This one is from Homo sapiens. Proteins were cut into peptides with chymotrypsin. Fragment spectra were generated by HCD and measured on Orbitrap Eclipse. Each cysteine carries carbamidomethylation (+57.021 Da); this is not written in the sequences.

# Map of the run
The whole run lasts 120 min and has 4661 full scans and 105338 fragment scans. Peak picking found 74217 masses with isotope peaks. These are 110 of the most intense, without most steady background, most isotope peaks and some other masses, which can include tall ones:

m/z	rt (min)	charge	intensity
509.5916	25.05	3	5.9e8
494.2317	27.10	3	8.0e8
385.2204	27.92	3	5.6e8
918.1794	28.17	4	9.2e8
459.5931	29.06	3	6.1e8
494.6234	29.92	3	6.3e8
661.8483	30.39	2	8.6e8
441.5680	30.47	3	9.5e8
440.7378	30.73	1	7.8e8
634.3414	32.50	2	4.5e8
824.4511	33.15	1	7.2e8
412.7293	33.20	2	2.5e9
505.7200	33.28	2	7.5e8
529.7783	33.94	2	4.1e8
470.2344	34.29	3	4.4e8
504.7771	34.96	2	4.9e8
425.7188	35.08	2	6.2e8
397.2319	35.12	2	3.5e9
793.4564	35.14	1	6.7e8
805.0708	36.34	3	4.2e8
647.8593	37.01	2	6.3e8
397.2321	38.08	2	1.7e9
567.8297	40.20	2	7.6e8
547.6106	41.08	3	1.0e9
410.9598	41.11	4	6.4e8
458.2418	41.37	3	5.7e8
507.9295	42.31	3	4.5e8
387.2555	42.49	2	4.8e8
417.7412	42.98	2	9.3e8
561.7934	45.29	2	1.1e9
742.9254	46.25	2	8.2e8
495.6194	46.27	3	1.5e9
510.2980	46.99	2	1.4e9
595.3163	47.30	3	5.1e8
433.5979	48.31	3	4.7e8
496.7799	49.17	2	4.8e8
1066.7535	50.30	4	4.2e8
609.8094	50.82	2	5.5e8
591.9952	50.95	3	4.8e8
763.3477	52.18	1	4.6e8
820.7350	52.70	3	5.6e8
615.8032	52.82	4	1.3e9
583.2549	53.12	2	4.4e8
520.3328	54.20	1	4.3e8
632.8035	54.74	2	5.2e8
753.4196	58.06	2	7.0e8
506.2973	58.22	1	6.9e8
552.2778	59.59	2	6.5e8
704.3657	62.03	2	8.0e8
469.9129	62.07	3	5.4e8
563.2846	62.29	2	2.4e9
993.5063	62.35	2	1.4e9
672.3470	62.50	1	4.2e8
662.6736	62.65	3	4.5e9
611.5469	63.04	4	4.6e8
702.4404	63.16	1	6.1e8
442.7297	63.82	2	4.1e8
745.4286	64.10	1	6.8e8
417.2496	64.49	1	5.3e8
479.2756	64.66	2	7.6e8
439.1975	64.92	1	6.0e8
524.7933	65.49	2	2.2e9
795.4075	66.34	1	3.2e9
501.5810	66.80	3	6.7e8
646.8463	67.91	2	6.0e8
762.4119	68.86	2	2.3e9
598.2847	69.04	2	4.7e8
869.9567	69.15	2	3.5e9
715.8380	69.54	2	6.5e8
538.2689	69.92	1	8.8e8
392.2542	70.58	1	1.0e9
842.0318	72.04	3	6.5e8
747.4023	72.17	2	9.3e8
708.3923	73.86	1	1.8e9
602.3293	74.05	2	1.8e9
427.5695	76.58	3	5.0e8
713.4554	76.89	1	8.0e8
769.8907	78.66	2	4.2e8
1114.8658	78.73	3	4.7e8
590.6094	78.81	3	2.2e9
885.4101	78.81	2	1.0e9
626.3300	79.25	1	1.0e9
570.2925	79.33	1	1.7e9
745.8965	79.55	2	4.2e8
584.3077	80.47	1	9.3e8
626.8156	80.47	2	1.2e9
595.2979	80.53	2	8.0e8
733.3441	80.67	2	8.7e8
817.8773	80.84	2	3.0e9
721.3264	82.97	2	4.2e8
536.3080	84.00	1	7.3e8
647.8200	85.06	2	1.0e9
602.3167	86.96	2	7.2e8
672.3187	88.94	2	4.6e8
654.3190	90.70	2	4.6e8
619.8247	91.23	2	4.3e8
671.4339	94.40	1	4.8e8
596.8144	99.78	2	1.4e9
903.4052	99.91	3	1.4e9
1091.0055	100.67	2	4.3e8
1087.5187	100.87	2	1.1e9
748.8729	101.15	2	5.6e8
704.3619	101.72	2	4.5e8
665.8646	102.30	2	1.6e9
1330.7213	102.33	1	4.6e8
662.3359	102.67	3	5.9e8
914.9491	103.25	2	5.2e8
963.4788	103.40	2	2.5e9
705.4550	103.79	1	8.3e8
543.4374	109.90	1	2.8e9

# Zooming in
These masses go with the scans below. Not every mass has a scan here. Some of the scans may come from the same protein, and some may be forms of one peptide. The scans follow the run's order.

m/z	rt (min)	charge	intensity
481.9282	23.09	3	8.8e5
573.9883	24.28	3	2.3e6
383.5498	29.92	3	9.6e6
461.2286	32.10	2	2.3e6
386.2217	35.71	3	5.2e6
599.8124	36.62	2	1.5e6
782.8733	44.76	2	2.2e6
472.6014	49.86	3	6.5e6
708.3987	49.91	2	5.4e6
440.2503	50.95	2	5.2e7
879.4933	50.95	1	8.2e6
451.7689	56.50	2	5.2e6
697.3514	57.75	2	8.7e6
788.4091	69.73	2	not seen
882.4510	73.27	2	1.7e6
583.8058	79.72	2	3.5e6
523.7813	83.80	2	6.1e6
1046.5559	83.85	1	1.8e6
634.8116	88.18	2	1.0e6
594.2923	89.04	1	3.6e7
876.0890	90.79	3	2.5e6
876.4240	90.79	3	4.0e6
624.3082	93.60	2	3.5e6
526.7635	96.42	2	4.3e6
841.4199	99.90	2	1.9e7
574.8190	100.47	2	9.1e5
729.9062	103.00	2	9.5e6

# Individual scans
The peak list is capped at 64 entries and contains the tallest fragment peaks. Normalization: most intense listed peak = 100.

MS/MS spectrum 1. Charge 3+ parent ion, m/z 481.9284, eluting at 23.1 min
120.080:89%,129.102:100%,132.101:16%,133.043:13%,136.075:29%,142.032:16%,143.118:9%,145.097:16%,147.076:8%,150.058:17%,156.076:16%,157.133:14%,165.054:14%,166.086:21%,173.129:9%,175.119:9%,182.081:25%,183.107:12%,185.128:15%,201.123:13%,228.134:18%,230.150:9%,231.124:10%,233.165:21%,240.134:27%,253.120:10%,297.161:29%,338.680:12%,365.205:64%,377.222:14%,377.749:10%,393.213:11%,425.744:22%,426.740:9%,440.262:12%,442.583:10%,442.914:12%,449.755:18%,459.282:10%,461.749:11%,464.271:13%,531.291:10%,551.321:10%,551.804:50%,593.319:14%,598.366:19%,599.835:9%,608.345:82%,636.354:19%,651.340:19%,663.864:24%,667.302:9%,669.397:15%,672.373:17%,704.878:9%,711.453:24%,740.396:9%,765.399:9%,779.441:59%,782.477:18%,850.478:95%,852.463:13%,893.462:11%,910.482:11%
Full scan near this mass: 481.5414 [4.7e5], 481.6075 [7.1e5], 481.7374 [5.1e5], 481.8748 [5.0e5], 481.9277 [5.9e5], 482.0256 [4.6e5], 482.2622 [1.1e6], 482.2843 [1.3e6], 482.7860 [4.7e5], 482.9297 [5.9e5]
Matches: {"RAHVETAQKTGVF": "99%"}
Identified fragments:
  120.080 imm(F)
  166.086 y1
  183.107 b3 2+
  297.161 b5 2+
  338.680 b6-H2O 2+
  365.205 b3
  464.271 b4
  531.291 y10-H2O 2+
  551.321 y5
  593.319 b5
  765.399 b7
  893.462 b8

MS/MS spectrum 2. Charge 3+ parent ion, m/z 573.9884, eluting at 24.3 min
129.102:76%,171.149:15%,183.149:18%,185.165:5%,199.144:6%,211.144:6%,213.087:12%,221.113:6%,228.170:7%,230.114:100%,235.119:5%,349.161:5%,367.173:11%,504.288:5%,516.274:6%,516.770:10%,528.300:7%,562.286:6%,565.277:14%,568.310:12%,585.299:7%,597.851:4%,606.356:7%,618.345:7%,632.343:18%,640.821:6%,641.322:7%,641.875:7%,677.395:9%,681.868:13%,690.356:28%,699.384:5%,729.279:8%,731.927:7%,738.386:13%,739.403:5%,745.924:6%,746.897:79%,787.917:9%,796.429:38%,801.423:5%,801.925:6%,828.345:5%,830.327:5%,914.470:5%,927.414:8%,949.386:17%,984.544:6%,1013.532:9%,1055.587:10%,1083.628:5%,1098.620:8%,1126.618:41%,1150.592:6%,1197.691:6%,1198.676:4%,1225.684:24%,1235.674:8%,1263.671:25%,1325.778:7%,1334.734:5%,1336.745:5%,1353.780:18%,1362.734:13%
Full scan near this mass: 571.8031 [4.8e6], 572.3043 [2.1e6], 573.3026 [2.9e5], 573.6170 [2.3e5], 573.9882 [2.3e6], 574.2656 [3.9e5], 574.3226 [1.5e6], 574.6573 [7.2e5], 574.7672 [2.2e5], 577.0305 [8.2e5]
Matches: {"KVIVTRESGLQAAHPN": "99%"}
Identified fragments:
  211.144 b2-NH3
  213.087 y2-NH3
  228.170 b2
  230.114 y2
  235.119 HP internal
  349.161 y3-H2O
  367.173 y3
  568.310 prec-NH3 3+
  597.851 b11-NH3 2+
  606.356 b11 2+
  640.821 y12 2+
  641.322 y12 2+ 13C
  641.875 b12 2+
  677.395 b13 2+
  690.356 y13 2+
  738.386 y14-NH3 2+
  745.924 b14 2+
  746.897 y14 2+
  787.917 y15-NH3 2+
  796.429 y15 2+
  1336.745 b13-NH3
  1353.780 b13

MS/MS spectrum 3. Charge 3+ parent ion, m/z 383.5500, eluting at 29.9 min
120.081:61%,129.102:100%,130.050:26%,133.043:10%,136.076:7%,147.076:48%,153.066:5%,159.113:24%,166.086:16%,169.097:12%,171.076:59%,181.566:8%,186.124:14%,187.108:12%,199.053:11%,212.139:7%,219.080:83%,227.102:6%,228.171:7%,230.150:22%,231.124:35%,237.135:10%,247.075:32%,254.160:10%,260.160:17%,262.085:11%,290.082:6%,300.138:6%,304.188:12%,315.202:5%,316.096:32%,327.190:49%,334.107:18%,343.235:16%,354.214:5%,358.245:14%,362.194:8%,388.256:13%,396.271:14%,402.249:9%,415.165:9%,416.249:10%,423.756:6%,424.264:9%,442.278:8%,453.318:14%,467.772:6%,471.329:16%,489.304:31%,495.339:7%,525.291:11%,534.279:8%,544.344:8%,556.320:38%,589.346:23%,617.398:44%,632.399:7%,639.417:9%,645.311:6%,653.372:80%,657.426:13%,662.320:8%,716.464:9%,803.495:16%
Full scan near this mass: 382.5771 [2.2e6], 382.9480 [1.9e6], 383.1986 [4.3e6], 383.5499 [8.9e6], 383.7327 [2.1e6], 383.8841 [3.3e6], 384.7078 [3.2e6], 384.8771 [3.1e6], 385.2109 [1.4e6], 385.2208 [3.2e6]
Matches: {"VDMSVKTKIQ": "99%"}
Identified fragments:
  130.050 y1-NH3
  147.076 y1
  187.108 a2
  260.160 y2
  388.256 y3
  402.249 y7 2+
  415.165 b4-H2O
  467.772 y8 2+
  489.304 y4
  525.291 y9 2+
  617.398 y5
  716.464 y6
  803.495 y7

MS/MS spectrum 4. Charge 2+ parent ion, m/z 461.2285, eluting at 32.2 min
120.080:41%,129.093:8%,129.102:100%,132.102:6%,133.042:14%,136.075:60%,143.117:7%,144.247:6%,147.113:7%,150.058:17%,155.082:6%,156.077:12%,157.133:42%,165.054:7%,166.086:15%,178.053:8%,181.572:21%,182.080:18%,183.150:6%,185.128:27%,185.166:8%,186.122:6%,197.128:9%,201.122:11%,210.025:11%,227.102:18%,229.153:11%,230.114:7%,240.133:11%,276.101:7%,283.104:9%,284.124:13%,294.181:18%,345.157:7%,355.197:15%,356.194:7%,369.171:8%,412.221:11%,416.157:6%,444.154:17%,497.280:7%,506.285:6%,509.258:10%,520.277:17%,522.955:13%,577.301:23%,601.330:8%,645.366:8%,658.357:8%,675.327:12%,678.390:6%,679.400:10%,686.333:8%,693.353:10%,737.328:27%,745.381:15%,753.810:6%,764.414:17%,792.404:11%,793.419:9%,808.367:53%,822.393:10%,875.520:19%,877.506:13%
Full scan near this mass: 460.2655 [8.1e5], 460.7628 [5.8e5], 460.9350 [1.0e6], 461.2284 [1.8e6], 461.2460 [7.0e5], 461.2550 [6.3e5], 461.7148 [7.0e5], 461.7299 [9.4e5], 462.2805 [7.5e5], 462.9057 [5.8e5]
Matches: {"IACGPEKF": "99%"}
Identified fragments:
  120.080 imm(F)
  133.042 imm(C(cam))
  157.133 a2
  166.086 y1
  185.128 b2
  284.124 GPE internal
  294.181 y2
  345.157 b3
  355.197 PEK internal
  369.171 y6 2+
  412.221 GPEK internal
  444.154 CGPE internal
  520.277 y4
  577.301 y5
  737.328 y6
  808.367 y7

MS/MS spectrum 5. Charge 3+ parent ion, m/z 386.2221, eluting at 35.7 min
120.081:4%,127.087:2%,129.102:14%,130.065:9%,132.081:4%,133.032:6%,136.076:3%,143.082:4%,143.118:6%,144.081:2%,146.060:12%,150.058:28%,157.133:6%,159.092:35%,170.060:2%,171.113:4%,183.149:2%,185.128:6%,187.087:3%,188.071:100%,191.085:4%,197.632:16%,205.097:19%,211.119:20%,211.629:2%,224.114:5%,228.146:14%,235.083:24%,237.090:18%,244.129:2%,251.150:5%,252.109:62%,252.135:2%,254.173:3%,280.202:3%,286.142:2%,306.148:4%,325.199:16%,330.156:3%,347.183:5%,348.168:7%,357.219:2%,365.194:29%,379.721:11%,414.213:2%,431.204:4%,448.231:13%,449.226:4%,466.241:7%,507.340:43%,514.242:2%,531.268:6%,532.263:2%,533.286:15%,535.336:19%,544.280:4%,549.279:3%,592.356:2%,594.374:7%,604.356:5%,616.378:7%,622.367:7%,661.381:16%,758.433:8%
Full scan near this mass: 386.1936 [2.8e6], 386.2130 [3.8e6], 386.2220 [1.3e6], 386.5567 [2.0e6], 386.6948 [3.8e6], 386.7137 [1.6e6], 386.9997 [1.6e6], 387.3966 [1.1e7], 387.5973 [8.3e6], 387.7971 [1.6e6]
Matches: {"LAVDPKGRAVM": "90%"}
Identified fragments:
  150.058 y1
  157.133 a2
  185.128 b2
  379.721 y7 2+
  533.286 y5
  661.381 y6
  758.433 y7

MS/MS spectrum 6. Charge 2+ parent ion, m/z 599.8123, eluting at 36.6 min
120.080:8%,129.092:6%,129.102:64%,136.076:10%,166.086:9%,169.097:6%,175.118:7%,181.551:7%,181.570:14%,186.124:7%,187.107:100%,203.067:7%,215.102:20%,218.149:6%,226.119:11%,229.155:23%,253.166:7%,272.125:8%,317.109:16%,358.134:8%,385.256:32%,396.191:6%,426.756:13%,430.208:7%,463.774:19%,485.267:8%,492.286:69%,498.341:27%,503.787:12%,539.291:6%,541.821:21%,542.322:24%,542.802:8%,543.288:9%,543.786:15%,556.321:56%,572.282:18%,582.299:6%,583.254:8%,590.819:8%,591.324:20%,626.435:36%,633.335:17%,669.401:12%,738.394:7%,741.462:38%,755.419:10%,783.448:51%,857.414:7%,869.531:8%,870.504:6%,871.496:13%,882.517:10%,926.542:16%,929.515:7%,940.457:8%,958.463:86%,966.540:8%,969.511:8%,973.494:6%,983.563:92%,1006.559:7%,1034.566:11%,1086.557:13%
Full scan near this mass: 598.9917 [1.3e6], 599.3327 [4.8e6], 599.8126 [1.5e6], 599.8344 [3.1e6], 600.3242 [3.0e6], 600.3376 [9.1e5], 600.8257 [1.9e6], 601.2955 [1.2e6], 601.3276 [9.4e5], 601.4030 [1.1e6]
Matches: {"SDNVNLPQGVR": "90%"}
Identified fragments:
  175.118 y1
  203.067 b2
  317.109 b3
  539.291 y5-NH3
  556.321 y5
  669.401 y6
  783.448 y7
  882.517 y8

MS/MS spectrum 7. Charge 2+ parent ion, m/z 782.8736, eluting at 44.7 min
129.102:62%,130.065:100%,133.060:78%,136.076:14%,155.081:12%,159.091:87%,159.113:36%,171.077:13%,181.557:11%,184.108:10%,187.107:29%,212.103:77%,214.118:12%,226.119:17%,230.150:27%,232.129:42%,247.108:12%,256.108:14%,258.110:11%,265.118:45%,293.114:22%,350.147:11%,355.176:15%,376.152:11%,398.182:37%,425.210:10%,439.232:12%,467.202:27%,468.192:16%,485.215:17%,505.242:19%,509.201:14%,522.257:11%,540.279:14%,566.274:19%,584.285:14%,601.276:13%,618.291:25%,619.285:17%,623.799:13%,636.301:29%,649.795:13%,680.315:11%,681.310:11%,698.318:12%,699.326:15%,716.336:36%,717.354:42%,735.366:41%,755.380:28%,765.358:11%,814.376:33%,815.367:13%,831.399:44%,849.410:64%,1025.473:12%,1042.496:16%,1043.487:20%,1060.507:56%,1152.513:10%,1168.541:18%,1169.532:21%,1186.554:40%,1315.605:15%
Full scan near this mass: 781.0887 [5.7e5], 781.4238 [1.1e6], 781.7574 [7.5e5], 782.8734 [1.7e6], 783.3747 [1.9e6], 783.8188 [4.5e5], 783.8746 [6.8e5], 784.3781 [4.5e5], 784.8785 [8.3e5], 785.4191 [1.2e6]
Matches: {"EYTKNVNPNWSVN": "99%"}
Identified fragments:
  133.060 y1
  136.076 imm(Y)
  159.091 imm(W)
  159.113 SV-CO internal
  184.108 NP-CO internal
  187.107 SV internal
  212.103 NP internal
  214.118 y2-H2O
  230.150 TK internal
  232.129 y2
  265.118 a2
  293.114 b2
  376.152 b3-H2O
  398.182 PNW internal
  425.210 b7 2+
  485.215 PNWS internal
  505.242 y4
  522.257 b4
  584.285 PNWSV internal
  601.276 y5-H2O
  618.291 b5-H2O
  619.285 y5
  623.799 b10 2+
  636.301 b5
  698.318 y6-H2O
  716.336 y6
  717.354 b6-H2O
  735.366 b6
  831.399 b7-H2O
  849.410 b7
  1025.473 y9-H2O
  1042.496 b9-H2O
  1043.487 y9
  1060.507 b9
  1315.605 b11-H2O

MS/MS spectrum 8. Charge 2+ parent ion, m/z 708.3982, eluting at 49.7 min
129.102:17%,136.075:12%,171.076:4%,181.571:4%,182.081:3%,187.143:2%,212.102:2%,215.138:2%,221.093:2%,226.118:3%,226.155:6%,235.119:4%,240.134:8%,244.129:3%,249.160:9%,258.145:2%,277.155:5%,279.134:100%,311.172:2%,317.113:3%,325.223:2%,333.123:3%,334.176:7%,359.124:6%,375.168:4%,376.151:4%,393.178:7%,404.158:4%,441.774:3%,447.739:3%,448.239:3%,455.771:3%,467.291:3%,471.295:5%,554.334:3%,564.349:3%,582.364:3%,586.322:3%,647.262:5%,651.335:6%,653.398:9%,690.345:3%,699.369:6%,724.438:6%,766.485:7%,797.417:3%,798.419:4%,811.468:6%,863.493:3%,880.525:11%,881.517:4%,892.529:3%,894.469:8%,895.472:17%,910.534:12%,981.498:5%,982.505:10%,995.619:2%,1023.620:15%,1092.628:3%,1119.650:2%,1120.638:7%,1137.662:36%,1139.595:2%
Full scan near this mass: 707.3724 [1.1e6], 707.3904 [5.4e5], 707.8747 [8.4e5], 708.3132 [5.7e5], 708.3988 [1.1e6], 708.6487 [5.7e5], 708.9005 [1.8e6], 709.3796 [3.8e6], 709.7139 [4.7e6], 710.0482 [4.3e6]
Matches: {"KEPKVAASVLNPY": "99%"}
Identified fragments:
  136.075 imm(Y)
  182.081 y1
  212.102 NP internal
  226.155 PK internal
  240.134 b2-H2O
  258.145 b2
  279.134 y2
  325.223 PKV internal
  375.168 y3-H2O
  376.151 y3-NH3
  393.178 y3
  455.771 b9 2+
  564.349 b5-H2O
  582.364 b5
  653.398 b6
  724.438 b7
  811.468 b8
  892.529 b9-H2O
  910.534 b9
  995.619 a10
  1023.620 b10
  1119.650 b11-H2O
  1120.638 b11-NH3
  1137.662 b11

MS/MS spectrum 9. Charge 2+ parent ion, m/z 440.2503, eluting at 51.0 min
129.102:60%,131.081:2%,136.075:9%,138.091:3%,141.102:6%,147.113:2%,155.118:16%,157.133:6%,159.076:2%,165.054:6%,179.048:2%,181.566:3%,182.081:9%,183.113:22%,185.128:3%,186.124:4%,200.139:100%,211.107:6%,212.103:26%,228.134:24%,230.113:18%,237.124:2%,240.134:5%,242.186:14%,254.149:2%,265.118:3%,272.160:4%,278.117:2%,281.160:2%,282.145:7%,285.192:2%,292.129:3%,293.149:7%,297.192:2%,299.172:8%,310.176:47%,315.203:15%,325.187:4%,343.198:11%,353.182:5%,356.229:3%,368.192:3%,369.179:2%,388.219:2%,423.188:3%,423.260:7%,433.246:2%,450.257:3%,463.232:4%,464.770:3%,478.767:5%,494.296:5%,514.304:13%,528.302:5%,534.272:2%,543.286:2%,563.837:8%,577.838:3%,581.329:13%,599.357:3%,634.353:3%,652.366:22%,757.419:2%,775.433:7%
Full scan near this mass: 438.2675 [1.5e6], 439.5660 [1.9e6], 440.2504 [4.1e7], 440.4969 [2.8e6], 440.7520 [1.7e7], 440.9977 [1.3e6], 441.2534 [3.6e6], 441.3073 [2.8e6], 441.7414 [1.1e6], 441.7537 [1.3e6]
Matches: {"NLASAIKY": "99%"}
Identified fragments:
  131.081 AS-CO internal
  136.075 imm(Y)
  157.133 LA-CO internal
  159.076 AS internal
  182.081 y1
  185.128 LA internal
  200.139 a2
  211.107 b2-NH3
  212.103 ASA-H2O internal
  228.134 b2
  230.113 ASA internal
  242.186 IK internal
  254.149 LAS-H2O internal
  272.160 LAS internal
  281.160 b3-H2O
  282.145 b3-NH3
  293.149 y2-NH3
  299.172 b3
  310.176 y2
  343.198 LASA internal
  368.192 b4-H2O
  369.179 b4-NH3
  423.260 y3
  494.296 y4
  581.329 y5
  634.353 y6-H2O
  652.366 y6

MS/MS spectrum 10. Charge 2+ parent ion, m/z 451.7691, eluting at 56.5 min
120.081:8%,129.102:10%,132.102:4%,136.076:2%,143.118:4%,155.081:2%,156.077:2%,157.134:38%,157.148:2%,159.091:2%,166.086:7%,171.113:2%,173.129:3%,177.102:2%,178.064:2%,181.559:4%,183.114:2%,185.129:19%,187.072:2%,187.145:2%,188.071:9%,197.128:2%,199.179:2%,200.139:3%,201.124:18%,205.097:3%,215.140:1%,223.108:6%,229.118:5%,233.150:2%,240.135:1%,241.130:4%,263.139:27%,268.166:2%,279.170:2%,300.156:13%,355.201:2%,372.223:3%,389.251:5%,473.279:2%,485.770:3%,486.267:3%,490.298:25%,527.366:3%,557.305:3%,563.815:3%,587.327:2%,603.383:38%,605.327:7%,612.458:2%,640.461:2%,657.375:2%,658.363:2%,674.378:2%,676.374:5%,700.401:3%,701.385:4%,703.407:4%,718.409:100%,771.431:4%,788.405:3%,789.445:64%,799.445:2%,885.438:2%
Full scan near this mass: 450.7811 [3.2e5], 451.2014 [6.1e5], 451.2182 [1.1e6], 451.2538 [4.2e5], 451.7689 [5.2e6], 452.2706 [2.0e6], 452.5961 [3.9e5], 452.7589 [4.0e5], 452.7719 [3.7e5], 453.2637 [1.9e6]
Matches: {"LADLTRTL": "99%"}
Identified fragments:
  132.102 y1
  157.134 a2
  185.129 b2
  187.072 AD internal
  201.124 DL-CO internal
  215.140 y2-H2O
  229.118 DL internal
  233.150 y2
  300.156 b3
  372.223 y3-NH3
  389.251 y3
  486.267 DLTR internal
  490.298 y4
  603.383 y5
  700.401 y6-H2O
  701.385 y6-NH3
  718.409 y6
  771.431 b7
  789.445 y7

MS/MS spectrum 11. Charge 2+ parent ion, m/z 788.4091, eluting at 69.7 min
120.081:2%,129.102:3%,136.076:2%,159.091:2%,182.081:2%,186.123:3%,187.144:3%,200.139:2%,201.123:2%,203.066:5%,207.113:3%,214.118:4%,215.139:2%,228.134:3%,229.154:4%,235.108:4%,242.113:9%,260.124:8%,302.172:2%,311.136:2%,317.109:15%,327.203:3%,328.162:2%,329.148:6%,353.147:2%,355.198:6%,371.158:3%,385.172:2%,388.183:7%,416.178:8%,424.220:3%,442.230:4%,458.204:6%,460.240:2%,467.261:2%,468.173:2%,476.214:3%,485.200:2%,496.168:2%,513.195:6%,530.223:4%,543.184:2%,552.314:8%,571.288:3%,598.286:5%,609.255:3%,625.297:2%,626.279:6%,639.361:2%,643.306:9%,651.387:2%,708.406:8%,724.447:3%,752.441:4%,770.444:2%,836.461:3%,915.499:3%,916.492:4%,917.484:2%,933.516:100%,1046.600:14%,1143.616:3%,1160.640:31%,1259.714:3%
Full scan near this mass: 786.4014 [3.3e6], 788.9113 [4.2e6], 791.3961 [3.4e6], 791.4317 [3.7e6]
Against scan 6, this peptide measures about 377.19 Da heavier. Shared peaks include that scan's b2 and b3. Moved by the same mass: that scan's y1 to 552.314 (y4 here), y5 to 933.516 (y8 here), y6 to 1046.600 (y9 here), y7 to 1160.640 (y10 here), y8 to 1259.714 (y11 here).
Matches: {"SDNVNLPQGVRTIY": "99%"}
Identified fragments:
  136.076 imm(Y)
  182.081 y1
  186.123 NV-CO internal
  187.144 TI-CO internal
  200.139 NL-CO internal
  203.066 b2
  214.118 NV internal
  215.139 TI internal
  228.134 NL internal
  317.109 b3
  327.203 VNL internal
  328.162 NVN internal
  329.148 DNV internal
  388.183 a4
  416.178 b4
  467.261 y8 2+
  513.195 b5-NH3
  530.223 b5
  552.314 y4
  625.297 b6-H2O
  626.279 b6-NH3
  639.361 PQGVRT internal
  643.306 b6
  651.387 y5
  708.406 y6
  836.461 y7
  915.499 y8-H2O
  916.492 y8-NH3
  933.516 y8
  1046.600 y9
  1143.616 y10-NH3
  1160.640 y10
  1259.714 y11

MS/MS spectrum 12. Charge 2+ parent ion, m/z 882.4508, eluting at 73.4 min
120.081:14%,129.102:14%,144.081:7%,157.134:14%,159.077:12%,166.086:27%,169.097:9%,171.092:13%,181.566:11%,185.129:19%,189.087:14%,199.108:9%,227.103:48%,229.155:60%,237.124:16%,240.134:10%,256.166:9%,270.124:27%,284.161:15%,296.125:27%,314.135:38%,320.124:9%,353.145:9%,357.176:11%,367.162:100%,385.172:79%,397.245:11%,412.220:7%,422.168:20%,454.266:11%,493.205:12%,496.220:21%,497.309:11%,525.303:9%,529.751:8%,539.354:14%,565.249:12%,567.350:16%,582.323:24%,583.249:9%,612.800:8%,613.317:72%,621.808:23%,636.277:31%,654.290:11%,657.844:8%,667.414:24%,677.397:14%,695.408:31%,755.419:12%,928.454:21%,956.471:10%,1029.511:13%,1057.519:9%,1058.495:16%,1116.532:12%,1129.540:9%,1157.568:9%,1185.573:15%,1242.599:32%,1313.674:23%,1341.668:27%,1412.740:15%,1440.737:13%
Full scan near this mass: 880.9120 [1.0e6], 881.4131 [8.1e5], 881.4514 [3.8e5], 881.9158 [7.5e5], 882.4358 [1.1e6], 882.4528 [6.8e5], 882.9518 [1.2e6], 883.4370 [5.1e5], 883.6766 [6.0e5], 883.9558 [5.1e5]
Matches: {"LAEN[Deamidated]GRLSNTQGVVSAF": "75%", "LAENGRLSN[Deamidated]TQGVVSAF": "15%"}
Identified fragments (best match):
  120.081 imm(F)
  157.134 a2
  166.086 y1
  185.129 b2
  237.124 y2
  612.800 b12-H2O 2+
  621.808 b12 2+
  755.419 b7
  956.471 b9
  1057.519 b10
  1185.573 b11
  1242.599 b12
  1313.674 a13
  1341.668 b13
  1412.740 a14
  1440.737 b14

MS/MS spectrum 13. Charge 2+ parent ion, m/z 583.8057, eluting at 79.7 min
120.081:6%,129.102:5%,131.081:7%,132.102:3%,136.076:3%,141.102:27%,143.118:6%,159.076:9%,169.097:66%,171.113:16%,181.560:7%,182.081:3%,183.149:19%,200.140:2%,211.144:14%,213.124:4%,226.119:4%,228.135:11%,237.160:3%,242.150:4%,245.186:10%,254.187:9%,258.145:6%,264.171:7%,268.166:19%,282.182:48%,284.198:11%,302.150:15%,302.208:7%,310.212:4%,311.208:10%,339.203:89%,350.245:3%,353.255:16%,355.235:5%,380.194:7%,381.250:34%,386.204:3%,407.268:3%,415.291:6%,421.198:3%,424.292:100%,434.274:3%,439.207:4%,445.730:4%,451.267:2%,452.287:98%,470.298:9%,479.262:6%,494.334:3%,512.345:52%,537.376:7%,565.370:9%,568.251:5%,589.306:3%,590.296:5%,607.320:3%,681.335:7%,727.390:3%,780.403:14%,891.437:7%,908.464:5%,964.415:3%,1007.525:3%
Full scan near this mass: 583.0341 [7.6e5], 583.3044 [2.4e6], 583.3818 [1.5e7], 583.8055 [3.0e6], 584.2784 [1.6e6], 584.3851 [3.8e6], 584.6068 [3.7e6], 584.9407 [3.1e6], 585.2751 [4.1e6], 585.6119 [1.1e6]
Matches: {"SAVQVLEHPW at M+1": "90%"}
Identified fragments:
  131.081 a2
  159.076 b2
  258.145 b3
  302.150 y2
  386.204 b4
  421.198 y3-H2O
  439.207 y3
  445.730 y7-H2O 2+
  568.251 y4
  681.335 y5
  727.390 b7
  780.403 y6
  891.437 y7-NH3
  908.464 y7
  1007.525 y8

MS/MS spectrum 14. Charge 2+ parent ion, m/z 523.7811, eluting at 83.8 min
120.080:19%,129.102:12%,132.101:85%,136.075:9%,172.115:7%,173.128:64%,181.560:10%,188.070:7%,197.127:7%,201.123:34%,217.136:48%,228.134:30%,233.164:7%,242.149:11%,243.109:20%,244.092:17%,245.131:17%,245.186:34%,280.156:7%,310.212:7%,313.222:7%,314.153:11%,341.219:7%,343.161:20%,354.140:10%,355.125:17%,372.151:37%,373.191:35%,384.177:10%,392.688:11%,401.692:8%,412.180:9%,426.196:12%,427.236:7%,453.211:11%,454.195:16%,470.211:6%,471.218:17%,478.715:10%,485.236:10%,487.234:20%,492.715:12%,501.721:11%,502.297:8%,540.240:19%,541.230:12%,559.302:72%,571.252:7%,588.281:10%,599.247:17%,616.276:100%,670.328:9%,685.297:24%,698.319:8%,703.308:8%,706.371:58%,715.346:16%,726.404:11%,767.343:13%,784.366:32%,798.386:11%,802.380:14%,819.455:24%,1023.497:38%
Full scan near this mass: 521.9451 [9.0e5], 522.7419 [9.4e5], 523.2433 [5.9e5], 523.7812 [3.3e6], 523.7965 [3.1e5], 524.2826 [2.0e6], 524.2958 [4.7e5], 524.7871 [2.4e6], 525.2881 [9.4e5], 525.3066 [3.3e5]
Matches: {"MIQNEVSIL": "98%"}
Identified fragments:
  132.101 y1
  217.136 a2
  245.131 b2
  245.186 y2
  343.161 NEV internal
  354.140 QNE-H2O internal
  372.151 QNE internal
  373.191 b3
  470.211 b4-NH3
  471.218 QNEV internal
  485.236 IQNE internal
  487.234 b4
  588.281 a5
  599.247 b5-NH3
  616.276 b5
  698.319 b6-NH3
  715.346 b6
  784.366 b7-H2O
  802.380 b7

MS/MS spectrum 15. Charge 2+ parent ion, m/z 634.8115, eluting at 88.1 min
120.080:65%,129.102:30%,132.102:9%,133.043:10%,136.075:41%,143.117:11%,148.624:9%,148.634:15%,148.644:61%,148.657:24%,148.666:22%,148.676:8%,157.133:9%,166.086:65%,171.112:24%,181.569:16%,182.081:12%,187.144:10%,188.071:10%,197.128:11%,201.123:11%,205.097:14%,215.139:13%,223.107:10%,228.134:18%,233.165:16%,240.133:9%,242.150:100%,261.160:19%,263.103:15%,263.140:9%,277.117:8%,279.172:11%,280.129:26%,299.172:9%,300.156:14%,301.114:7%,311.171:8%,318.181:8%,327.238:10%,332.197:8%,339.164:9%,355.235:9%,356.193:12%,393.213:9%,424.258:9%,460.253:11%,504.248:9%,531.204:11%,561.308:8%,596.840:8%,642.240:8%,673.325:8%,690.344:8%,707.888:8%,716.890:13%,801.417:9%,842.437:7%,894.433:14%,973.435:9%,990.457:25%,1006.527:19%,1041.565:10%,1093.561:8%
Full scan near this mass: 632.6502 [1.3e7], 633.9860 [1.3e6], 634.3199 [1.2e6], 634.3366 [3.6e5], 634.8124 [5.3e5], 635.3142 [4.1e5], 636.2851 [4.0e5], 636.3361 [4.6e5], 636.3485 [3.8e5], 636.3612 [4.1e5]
Matches: {"FLAQTEQGDIF": "99%"}
Identified fragments:
  120.080 imm(F)
  166.086 y1
  233.165 a2
  261.160 b2
  279.172 y2
  301.114 QGD internal
  332.197 b3
  460.253 b4
  561.308 b5
  673.325 b6-NH3
  690.344 b6
  973.435 b9-NH3
  990.457 b9

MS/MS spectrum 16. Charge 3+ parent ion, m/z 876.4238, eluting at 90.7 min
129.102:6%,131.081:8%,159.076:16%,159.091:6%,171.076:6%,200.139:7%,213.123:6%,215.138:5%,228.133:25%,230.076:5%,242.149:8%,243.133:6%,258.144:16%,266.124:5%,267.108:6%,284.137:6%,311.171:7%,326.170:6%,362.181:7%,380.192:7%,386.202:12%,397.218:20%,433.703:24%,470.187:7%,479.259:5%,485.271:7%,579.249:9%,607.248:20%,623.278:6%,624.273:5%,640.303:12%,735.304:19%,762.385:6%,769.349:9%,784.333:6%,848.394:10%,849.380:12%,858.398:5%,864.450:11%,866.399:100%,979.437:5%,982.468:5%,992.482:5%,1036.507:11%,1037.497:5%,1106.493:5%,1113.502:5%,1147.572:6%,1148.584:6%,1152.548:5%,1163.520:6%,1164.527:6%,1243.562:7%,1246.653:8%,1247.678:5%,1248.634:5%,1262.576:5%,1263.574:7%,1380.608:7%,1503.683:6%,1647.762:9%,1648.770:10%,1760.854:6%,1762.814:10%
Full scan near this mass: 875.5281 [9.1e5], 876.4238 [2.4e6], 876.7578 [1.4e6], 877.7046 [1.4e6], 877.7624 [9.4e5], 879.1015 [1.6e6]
Matches: {"SAVQVLEHPWVNDDGLPENEHQL at M+1": "99%"}
Identified fragments:
  131.081 a2
  159.076 b2
  159.091 imm(W)
  200.139 VQ-CO internal
  228.133 VQ internal
  230.076 ND internal
  242.149 y2-H2O
  243.133 y2-NH3
  258.144 b3
  266.124 HQ internal
  267.108 EH internal
  284.137 PW internal
  380.192 y3-NH3
  386.202 b4
  397.218 y3
  433.703 y7 2+
  470.187 PENE internal
  479.259 VLEH internal
  485.271 b5
  607.248 PENEH internal
  623.278 y5-NH3
  640.303 y5
  735.304 PENEHQ internal
  769.349 y6
  848.394 y7-H2O
  849.380 y7-NH3
  864.450 b8
  866.399 y7
  1036.507 y9
  1246.653 b11
  1380.608 y12
  1647.762 b15
  1648.770 b15 13C
  1760.854 b16
  1762.814 y15

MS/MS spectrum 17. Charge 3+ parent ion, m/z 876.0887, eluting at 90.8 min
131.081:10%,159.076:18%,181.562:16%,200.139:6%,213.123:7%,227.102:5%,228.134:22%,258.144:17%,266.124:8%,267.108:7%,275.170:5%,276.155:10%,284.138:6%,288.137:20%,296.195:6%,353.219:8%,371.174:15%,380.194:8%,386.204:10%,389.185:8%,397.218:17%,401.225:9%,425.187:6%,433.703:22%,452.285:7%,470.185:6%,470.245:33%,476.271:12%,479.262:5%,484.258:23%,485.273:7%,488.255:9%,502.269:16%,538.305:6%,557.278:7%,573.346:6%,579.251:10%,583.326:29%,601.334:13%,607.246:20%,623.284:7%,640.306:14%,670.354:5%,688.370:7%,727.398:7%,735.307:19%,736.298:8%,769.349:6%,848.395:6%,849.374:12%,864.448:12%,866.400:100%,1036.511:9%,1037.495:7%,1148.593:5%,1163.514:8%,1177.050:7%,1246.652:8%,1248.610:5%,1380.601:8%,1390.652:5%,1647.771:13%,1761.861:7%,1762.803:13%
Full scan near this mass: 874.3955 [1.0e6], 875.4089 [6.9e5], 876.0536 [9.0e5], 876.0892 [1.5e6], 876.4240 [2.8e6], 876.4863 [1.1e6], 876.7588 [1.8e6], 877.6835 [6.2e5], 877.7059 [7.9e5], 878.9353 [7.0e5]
Matches: {"SAVQVLEHPWVNDDGLPENEHQL": "99%"}
Identified fragments:
  131.081 a2
  159.076 b2
  200.139 VQ-CO internal
  227.102 PE internal
  228.134 VQ internal
  258.144 b3
  266.124 HQ internal
  267.108 EH internal
  284.138 PW internal
  380.194 y3-NH3
  386.204 b4
  397.218 y3
  425.187 y7-NH3 2+
  433.703 y7 2+
  470.185 PENE internal
  479.262 VLEH internal
  485.273 b5
  607.246 PENEH internal
  623.284 y5-NH3
  640.306 y5
  727.398 b7
  735.307 PENEHQ internal
  769.349 y6
  848.395 y7-H2O
  849.374 y7-NH3
  864.448 b8
  866.400 y7
  1036.511 y9
  1246.652 b11
  1380.601 y12
  1647.771 b15
  1762.803 y15

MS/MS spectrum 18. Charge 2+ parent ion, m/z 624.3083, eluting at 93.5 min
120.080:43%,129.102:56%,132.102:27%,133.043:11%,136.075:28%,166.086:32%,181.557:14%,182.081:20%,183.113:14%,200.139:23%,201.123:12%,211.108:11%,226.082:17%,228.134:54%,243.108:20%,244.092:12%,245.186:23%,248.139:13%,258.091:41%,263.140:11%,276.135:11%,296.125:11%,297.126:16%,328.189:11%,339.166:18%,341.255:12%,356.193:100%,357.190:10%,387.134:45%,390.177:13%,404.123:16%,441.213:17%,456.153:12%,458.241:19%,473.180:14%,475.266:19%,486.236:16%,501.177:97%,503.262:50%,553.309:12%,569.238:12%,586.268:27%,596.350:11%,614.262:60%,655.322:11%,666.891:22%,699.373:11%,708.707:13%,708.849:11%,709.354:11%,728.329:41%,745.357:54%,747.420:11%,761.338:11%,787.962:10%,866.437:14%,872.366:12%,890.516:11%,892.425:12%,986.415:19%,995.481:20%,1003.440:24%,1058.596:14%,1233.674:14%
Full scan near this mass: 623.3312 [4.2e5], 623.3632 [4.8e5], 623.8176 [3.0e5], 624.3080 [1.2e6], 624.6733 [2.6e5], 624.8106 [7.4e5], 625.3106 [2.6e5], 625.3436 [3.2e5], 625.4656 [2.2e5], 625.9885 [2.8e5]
Matches: {"LNQFPCENLL": "99%"}
Identified fragments:
  120.080 imm(F)
  132.102 y1
  133.043 imm(C(cam))
  200.139 a2
  211.108 b2-NH3
  228.134 b2
  245.186 y2
  339.166 b3-NH3
  356.193 b3
  387.134 PCE internal
  390.177 NQF internal
  404.123 CEN internal
  475.266 a4
  486.236 b4-NH3
  501.177 PCEN internal
  503.262 b4
  614.262 PCENL internal
  728.329 y6-NH3
  745.357 y6
  872.366 b7-NH3
  892.425 y7
  1003.440 b8

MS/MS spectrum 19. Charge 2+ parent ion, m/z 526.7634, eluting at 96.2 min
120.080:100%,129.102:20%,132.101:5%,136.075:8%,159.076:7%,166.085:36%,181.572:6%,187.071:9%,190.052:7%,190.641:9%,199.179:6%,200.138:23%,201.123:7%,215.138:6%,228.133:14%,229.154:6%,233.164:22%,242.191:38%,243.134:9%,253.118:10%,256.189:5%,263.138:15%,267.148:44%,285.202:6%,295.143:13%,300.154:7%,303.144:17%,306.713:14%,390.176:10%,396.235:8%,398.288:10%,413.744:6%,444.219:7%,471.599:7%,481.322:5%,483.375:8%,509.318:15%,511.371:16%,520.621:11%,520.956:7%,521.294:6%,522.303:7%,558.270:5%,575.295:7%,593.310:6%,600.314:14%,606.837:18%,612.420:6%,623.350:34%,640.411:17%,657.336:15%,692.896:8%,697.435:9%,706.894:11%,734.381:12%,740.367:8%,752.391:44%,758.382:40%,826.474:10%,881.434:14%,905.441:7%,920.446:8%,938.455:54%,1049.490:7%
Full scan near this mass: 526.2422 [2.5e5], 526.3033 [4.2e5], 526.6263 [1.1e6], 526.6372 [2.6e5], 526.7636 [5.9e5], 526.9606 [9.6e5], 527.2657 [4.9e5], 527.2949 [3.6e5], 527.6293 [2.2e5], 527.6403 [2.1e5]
Matches: {"FFTGPLSHF": "99%"}
Identified fragments:
  120.080 imm(F)
  166.085 y1
  267.148 a2
  295.143 b2
  303.144 y2
  390.176 y3
  444.219 b8 2+
  600.314 y5
  657.336 y6
  740.367 y7-H2O
  758.382 y7
  905.441 y8
Looks chimeric with: RKLLEGEETRLSF (3+), giving y2 253.118, b2 285.202, b3 398.288, b4 511.371, y4 522.303, y5 623.350, b5 640.411, b6 697.435, y6 752.391, b7 826.474, y7 881.434, y8 938.455

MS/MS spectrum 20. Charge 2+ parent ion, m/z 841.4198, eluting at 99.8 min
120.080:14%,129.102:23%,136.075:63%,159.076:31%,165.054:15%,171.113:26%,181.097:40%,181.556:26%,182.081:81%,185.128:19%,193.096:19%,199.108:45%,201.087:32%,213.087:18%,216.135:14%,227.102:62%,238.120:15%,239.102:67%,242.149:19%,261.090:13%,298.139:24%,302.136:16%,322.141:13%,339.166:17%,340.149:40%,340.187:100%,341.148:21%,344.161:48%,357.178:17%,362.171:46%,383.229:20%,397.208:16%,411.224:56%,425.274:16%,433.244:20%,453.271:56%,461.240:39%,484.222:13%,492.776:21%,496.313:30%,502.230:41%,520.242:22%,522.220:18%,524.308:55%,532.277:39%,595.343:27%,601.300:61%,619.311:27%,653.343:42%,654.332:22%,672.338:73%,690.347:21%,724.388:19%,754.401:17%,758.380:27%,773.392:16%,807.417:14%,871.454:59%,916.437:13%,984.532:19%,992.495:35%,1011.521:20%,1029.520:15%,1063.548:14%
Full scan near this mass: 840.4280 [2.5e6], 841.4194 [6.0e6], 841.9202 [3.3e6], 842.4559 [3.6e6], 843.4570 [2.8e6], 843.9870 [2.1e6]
Matches: {"GTPTYVAPEIIAETGY": "99%"}
Identified fragments:
  136.075 imm(Y)
  159.076 b2
  182.081 y1
  238.120 b3-H2O
  239.102 y2
  298.139 APE internal
  302.136 AET internal
  322.141 y3-H2O
  339.166 b4-H2O
  340.149 y3
  340.187 PEI internal
  344.161 PTY-H2O internal
  357.178 b4
  362.171 PTY internal
  397.208 VAPE internal
  411.224 APEI internal
  453.271 PEII internal
  461.240 PTYV internal
  502.230 b5-H2O
  520.242 b5
  522.220 y5-H2O
  524.308 PEIIA internal
  532.277 PTYVA internal
  601.300 b6-H2O
  619.311 b6
  672.338 b7-H2O
  690.347 b7
  916.437 b9
  992.495 y9
  1011.521 b10-H2O
  1029.520 b10
  1063.548 y10

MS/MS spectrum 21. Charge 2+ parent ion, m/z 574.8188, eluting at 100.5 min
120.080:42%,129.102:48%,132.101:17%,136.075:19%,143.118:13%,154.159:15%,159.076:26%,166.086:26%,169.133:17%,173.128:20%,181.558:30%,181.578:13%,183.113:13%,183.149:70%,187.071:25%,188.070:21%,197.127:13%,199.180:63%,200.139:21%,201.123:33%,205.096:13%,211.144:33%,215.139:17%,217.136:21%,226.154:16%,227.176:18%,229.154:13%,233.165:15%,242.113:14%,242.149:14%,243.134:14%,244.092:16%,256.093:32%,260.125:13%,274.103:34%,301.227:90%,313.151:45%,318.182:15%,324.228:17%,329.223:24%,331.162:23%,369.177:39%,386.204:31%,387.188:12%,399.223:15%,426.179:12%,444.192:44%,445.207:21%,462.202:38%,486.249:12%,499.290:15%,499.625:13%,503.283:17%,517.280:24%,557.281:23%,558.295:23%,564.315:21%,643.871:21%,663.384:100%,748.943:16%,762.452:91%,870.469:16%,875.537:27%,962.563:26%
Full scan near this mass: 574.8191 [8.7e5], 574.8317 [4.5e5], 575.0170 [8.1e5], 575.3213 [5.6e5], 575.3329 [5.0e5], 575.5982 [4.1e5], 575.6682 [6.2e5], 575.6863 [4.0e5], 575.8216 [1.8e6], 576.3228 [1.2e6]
Matches: {"DASLVVERIF": "99%"}
Identified fragments:
  120.080 imm(F)
  159.076 a2
  166.086 y1
  187.071 b2
  256.093 b3-H2O
  274.103 b3
  369.177 b4-H2O
  387.188 b4
  564.315 y4
  663.384 y5
  762.452 y6
  870.469 b8
  875.537 y7
  962.563 y8

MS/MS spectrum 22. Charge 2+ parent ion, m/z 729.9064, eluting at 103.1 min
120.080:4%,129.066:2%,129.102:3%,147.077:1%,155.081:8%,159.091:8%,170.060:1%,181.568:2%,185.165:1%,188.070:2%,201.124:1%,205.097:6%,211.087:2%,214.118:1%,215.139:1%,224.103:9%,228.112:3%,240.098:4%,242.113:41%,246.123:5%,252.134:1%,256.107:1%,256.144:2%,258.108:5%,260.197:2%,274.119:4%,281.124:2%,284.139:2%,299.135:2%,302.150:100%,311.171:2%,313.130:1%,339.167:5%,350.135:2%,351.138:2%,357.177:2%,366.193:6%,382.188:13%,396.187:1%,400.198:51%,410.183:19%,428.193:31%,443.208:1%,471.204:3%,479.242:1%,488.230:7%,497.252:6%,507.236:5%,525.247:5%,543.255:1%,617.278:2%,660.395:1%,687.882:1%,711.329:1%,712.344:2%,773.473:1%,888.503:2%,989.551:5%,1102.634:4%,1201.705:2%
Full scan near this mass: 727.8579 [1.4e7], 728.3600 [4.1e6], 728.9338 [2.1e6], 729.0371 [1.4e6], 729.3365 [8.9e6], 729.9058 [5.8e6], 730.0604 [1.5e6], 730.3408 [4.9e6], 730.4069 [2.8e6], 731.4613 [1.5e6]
Matches: {"EQVLTDITDAIKL": "90%"}
Identified fragments:
  240.098 b2-H2O
  258.108 b2
  260.197 y2
  339.167 b3-H2O
  357.177 b3
  660.395 y6
  773.473 y7
  888.503 y8
  989.551 y9
  1102.634 y10
  1201.705 y11

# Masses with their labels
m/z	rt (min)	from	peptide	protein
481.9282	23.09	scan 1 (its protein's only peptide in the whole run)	RAHVETAQKTGVF	LRRC57 (rests on one peptide)
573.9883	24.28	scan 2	KVIVTRESGLQAAHPN	TTLL12
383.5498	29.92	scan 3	VDMSVKTKIQ	ATP5PO
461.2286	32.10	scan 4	IACGPEKF	DCLK1 (or a close relative)
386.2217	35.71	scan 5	LAVDPKGRAVM	SF3B3
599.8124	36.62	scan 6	SDNVNLPQGVR	DCLK1 (or a close relative)
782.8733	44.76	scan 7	EYTKNVNPNWSVN	DCLK1 (or a close relative)
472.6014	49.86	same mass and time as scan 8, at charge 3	KEPKVAASVLNPY	ATP5PO
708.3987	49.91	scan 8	KEPKVAASVLNPY	ATP5PO
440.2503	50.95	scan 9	NLASAIKY	DCLK1
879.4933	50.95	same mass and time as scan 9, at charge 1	NLASAIKY	DCLK1
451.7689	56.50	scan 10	LADLTRTL	DCLK1
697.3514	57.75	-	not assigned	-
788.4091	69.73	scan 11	SDNVNLPQGVRTIY	DCLK1 (or a close relative)
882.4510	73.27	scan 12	LAEN[Deamidated]GRLSNTQGVVSAF (site uncertain)	ATP5PO
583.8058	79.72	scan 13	SAVQVLEHPW at M+1	DCLK1
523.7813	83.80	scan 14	MIQNEVSIL	DCLK1
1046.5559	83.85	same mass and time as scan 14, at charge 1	MIQNEVSIL	DCLK1
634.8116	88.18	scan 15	FLAQTEQGDIF	SF3B3
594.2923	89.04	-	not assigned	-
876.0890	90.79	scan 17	SAVQVLEHPWVNDDGLPENEHQL	DCLK1
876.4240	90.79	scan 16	SAVQVLEHPWVNDDGLPENEHQL at M+1	DCLK1
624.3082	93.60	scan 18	LNQFPCENLL	TTLL12
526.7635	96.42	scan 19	FFTGPLSHF	PXMP2
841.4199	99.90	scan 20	GTPTYVAPEIIAETGY	DCLK1 (or a close relative)
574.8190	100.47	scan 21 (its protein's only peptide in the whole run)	DASLVVERIF	NUP155 (rests on one peptide)
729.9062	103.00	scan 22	EQVLTDITDAIKL	DCLK1

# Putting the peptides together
- Scans 2 and 18: 2 peptides of Tubulin--tyrosine ligase-like protein 12 (TTLL12, Q14166). These scans cover residues 100-115 and 356-365 of its 644 residues.
- Scans 3, 8 and 12: 3 peptides of ATP synthase peripheral stalk subunit OSCP, mitochondrial (ATP5PO, P48047). These scans cover residues 70-82, 112-128 and 194-203 of its 213 residues.
- Scans 4, 6, 7, 9, 10, 11, 13, 14, 16, 17, 20 and 22: 11 peptides of Serine/threonine-protein kinase DCLK1 (DCLK1, O15075). These scans cover residues 88-109, 141-153, 214-226, 256-263, 432-440, 494-501, 549-564 and 637-659 of its 740 residues. 5 of the peptides could also come from a close relative.
- Scans 5 and 15: 2 peptides of Splicing factor 3B subunit 3 (SF3B3, Q15393). These scans cover residues 121-131 and 301-311 of its 1217 residues.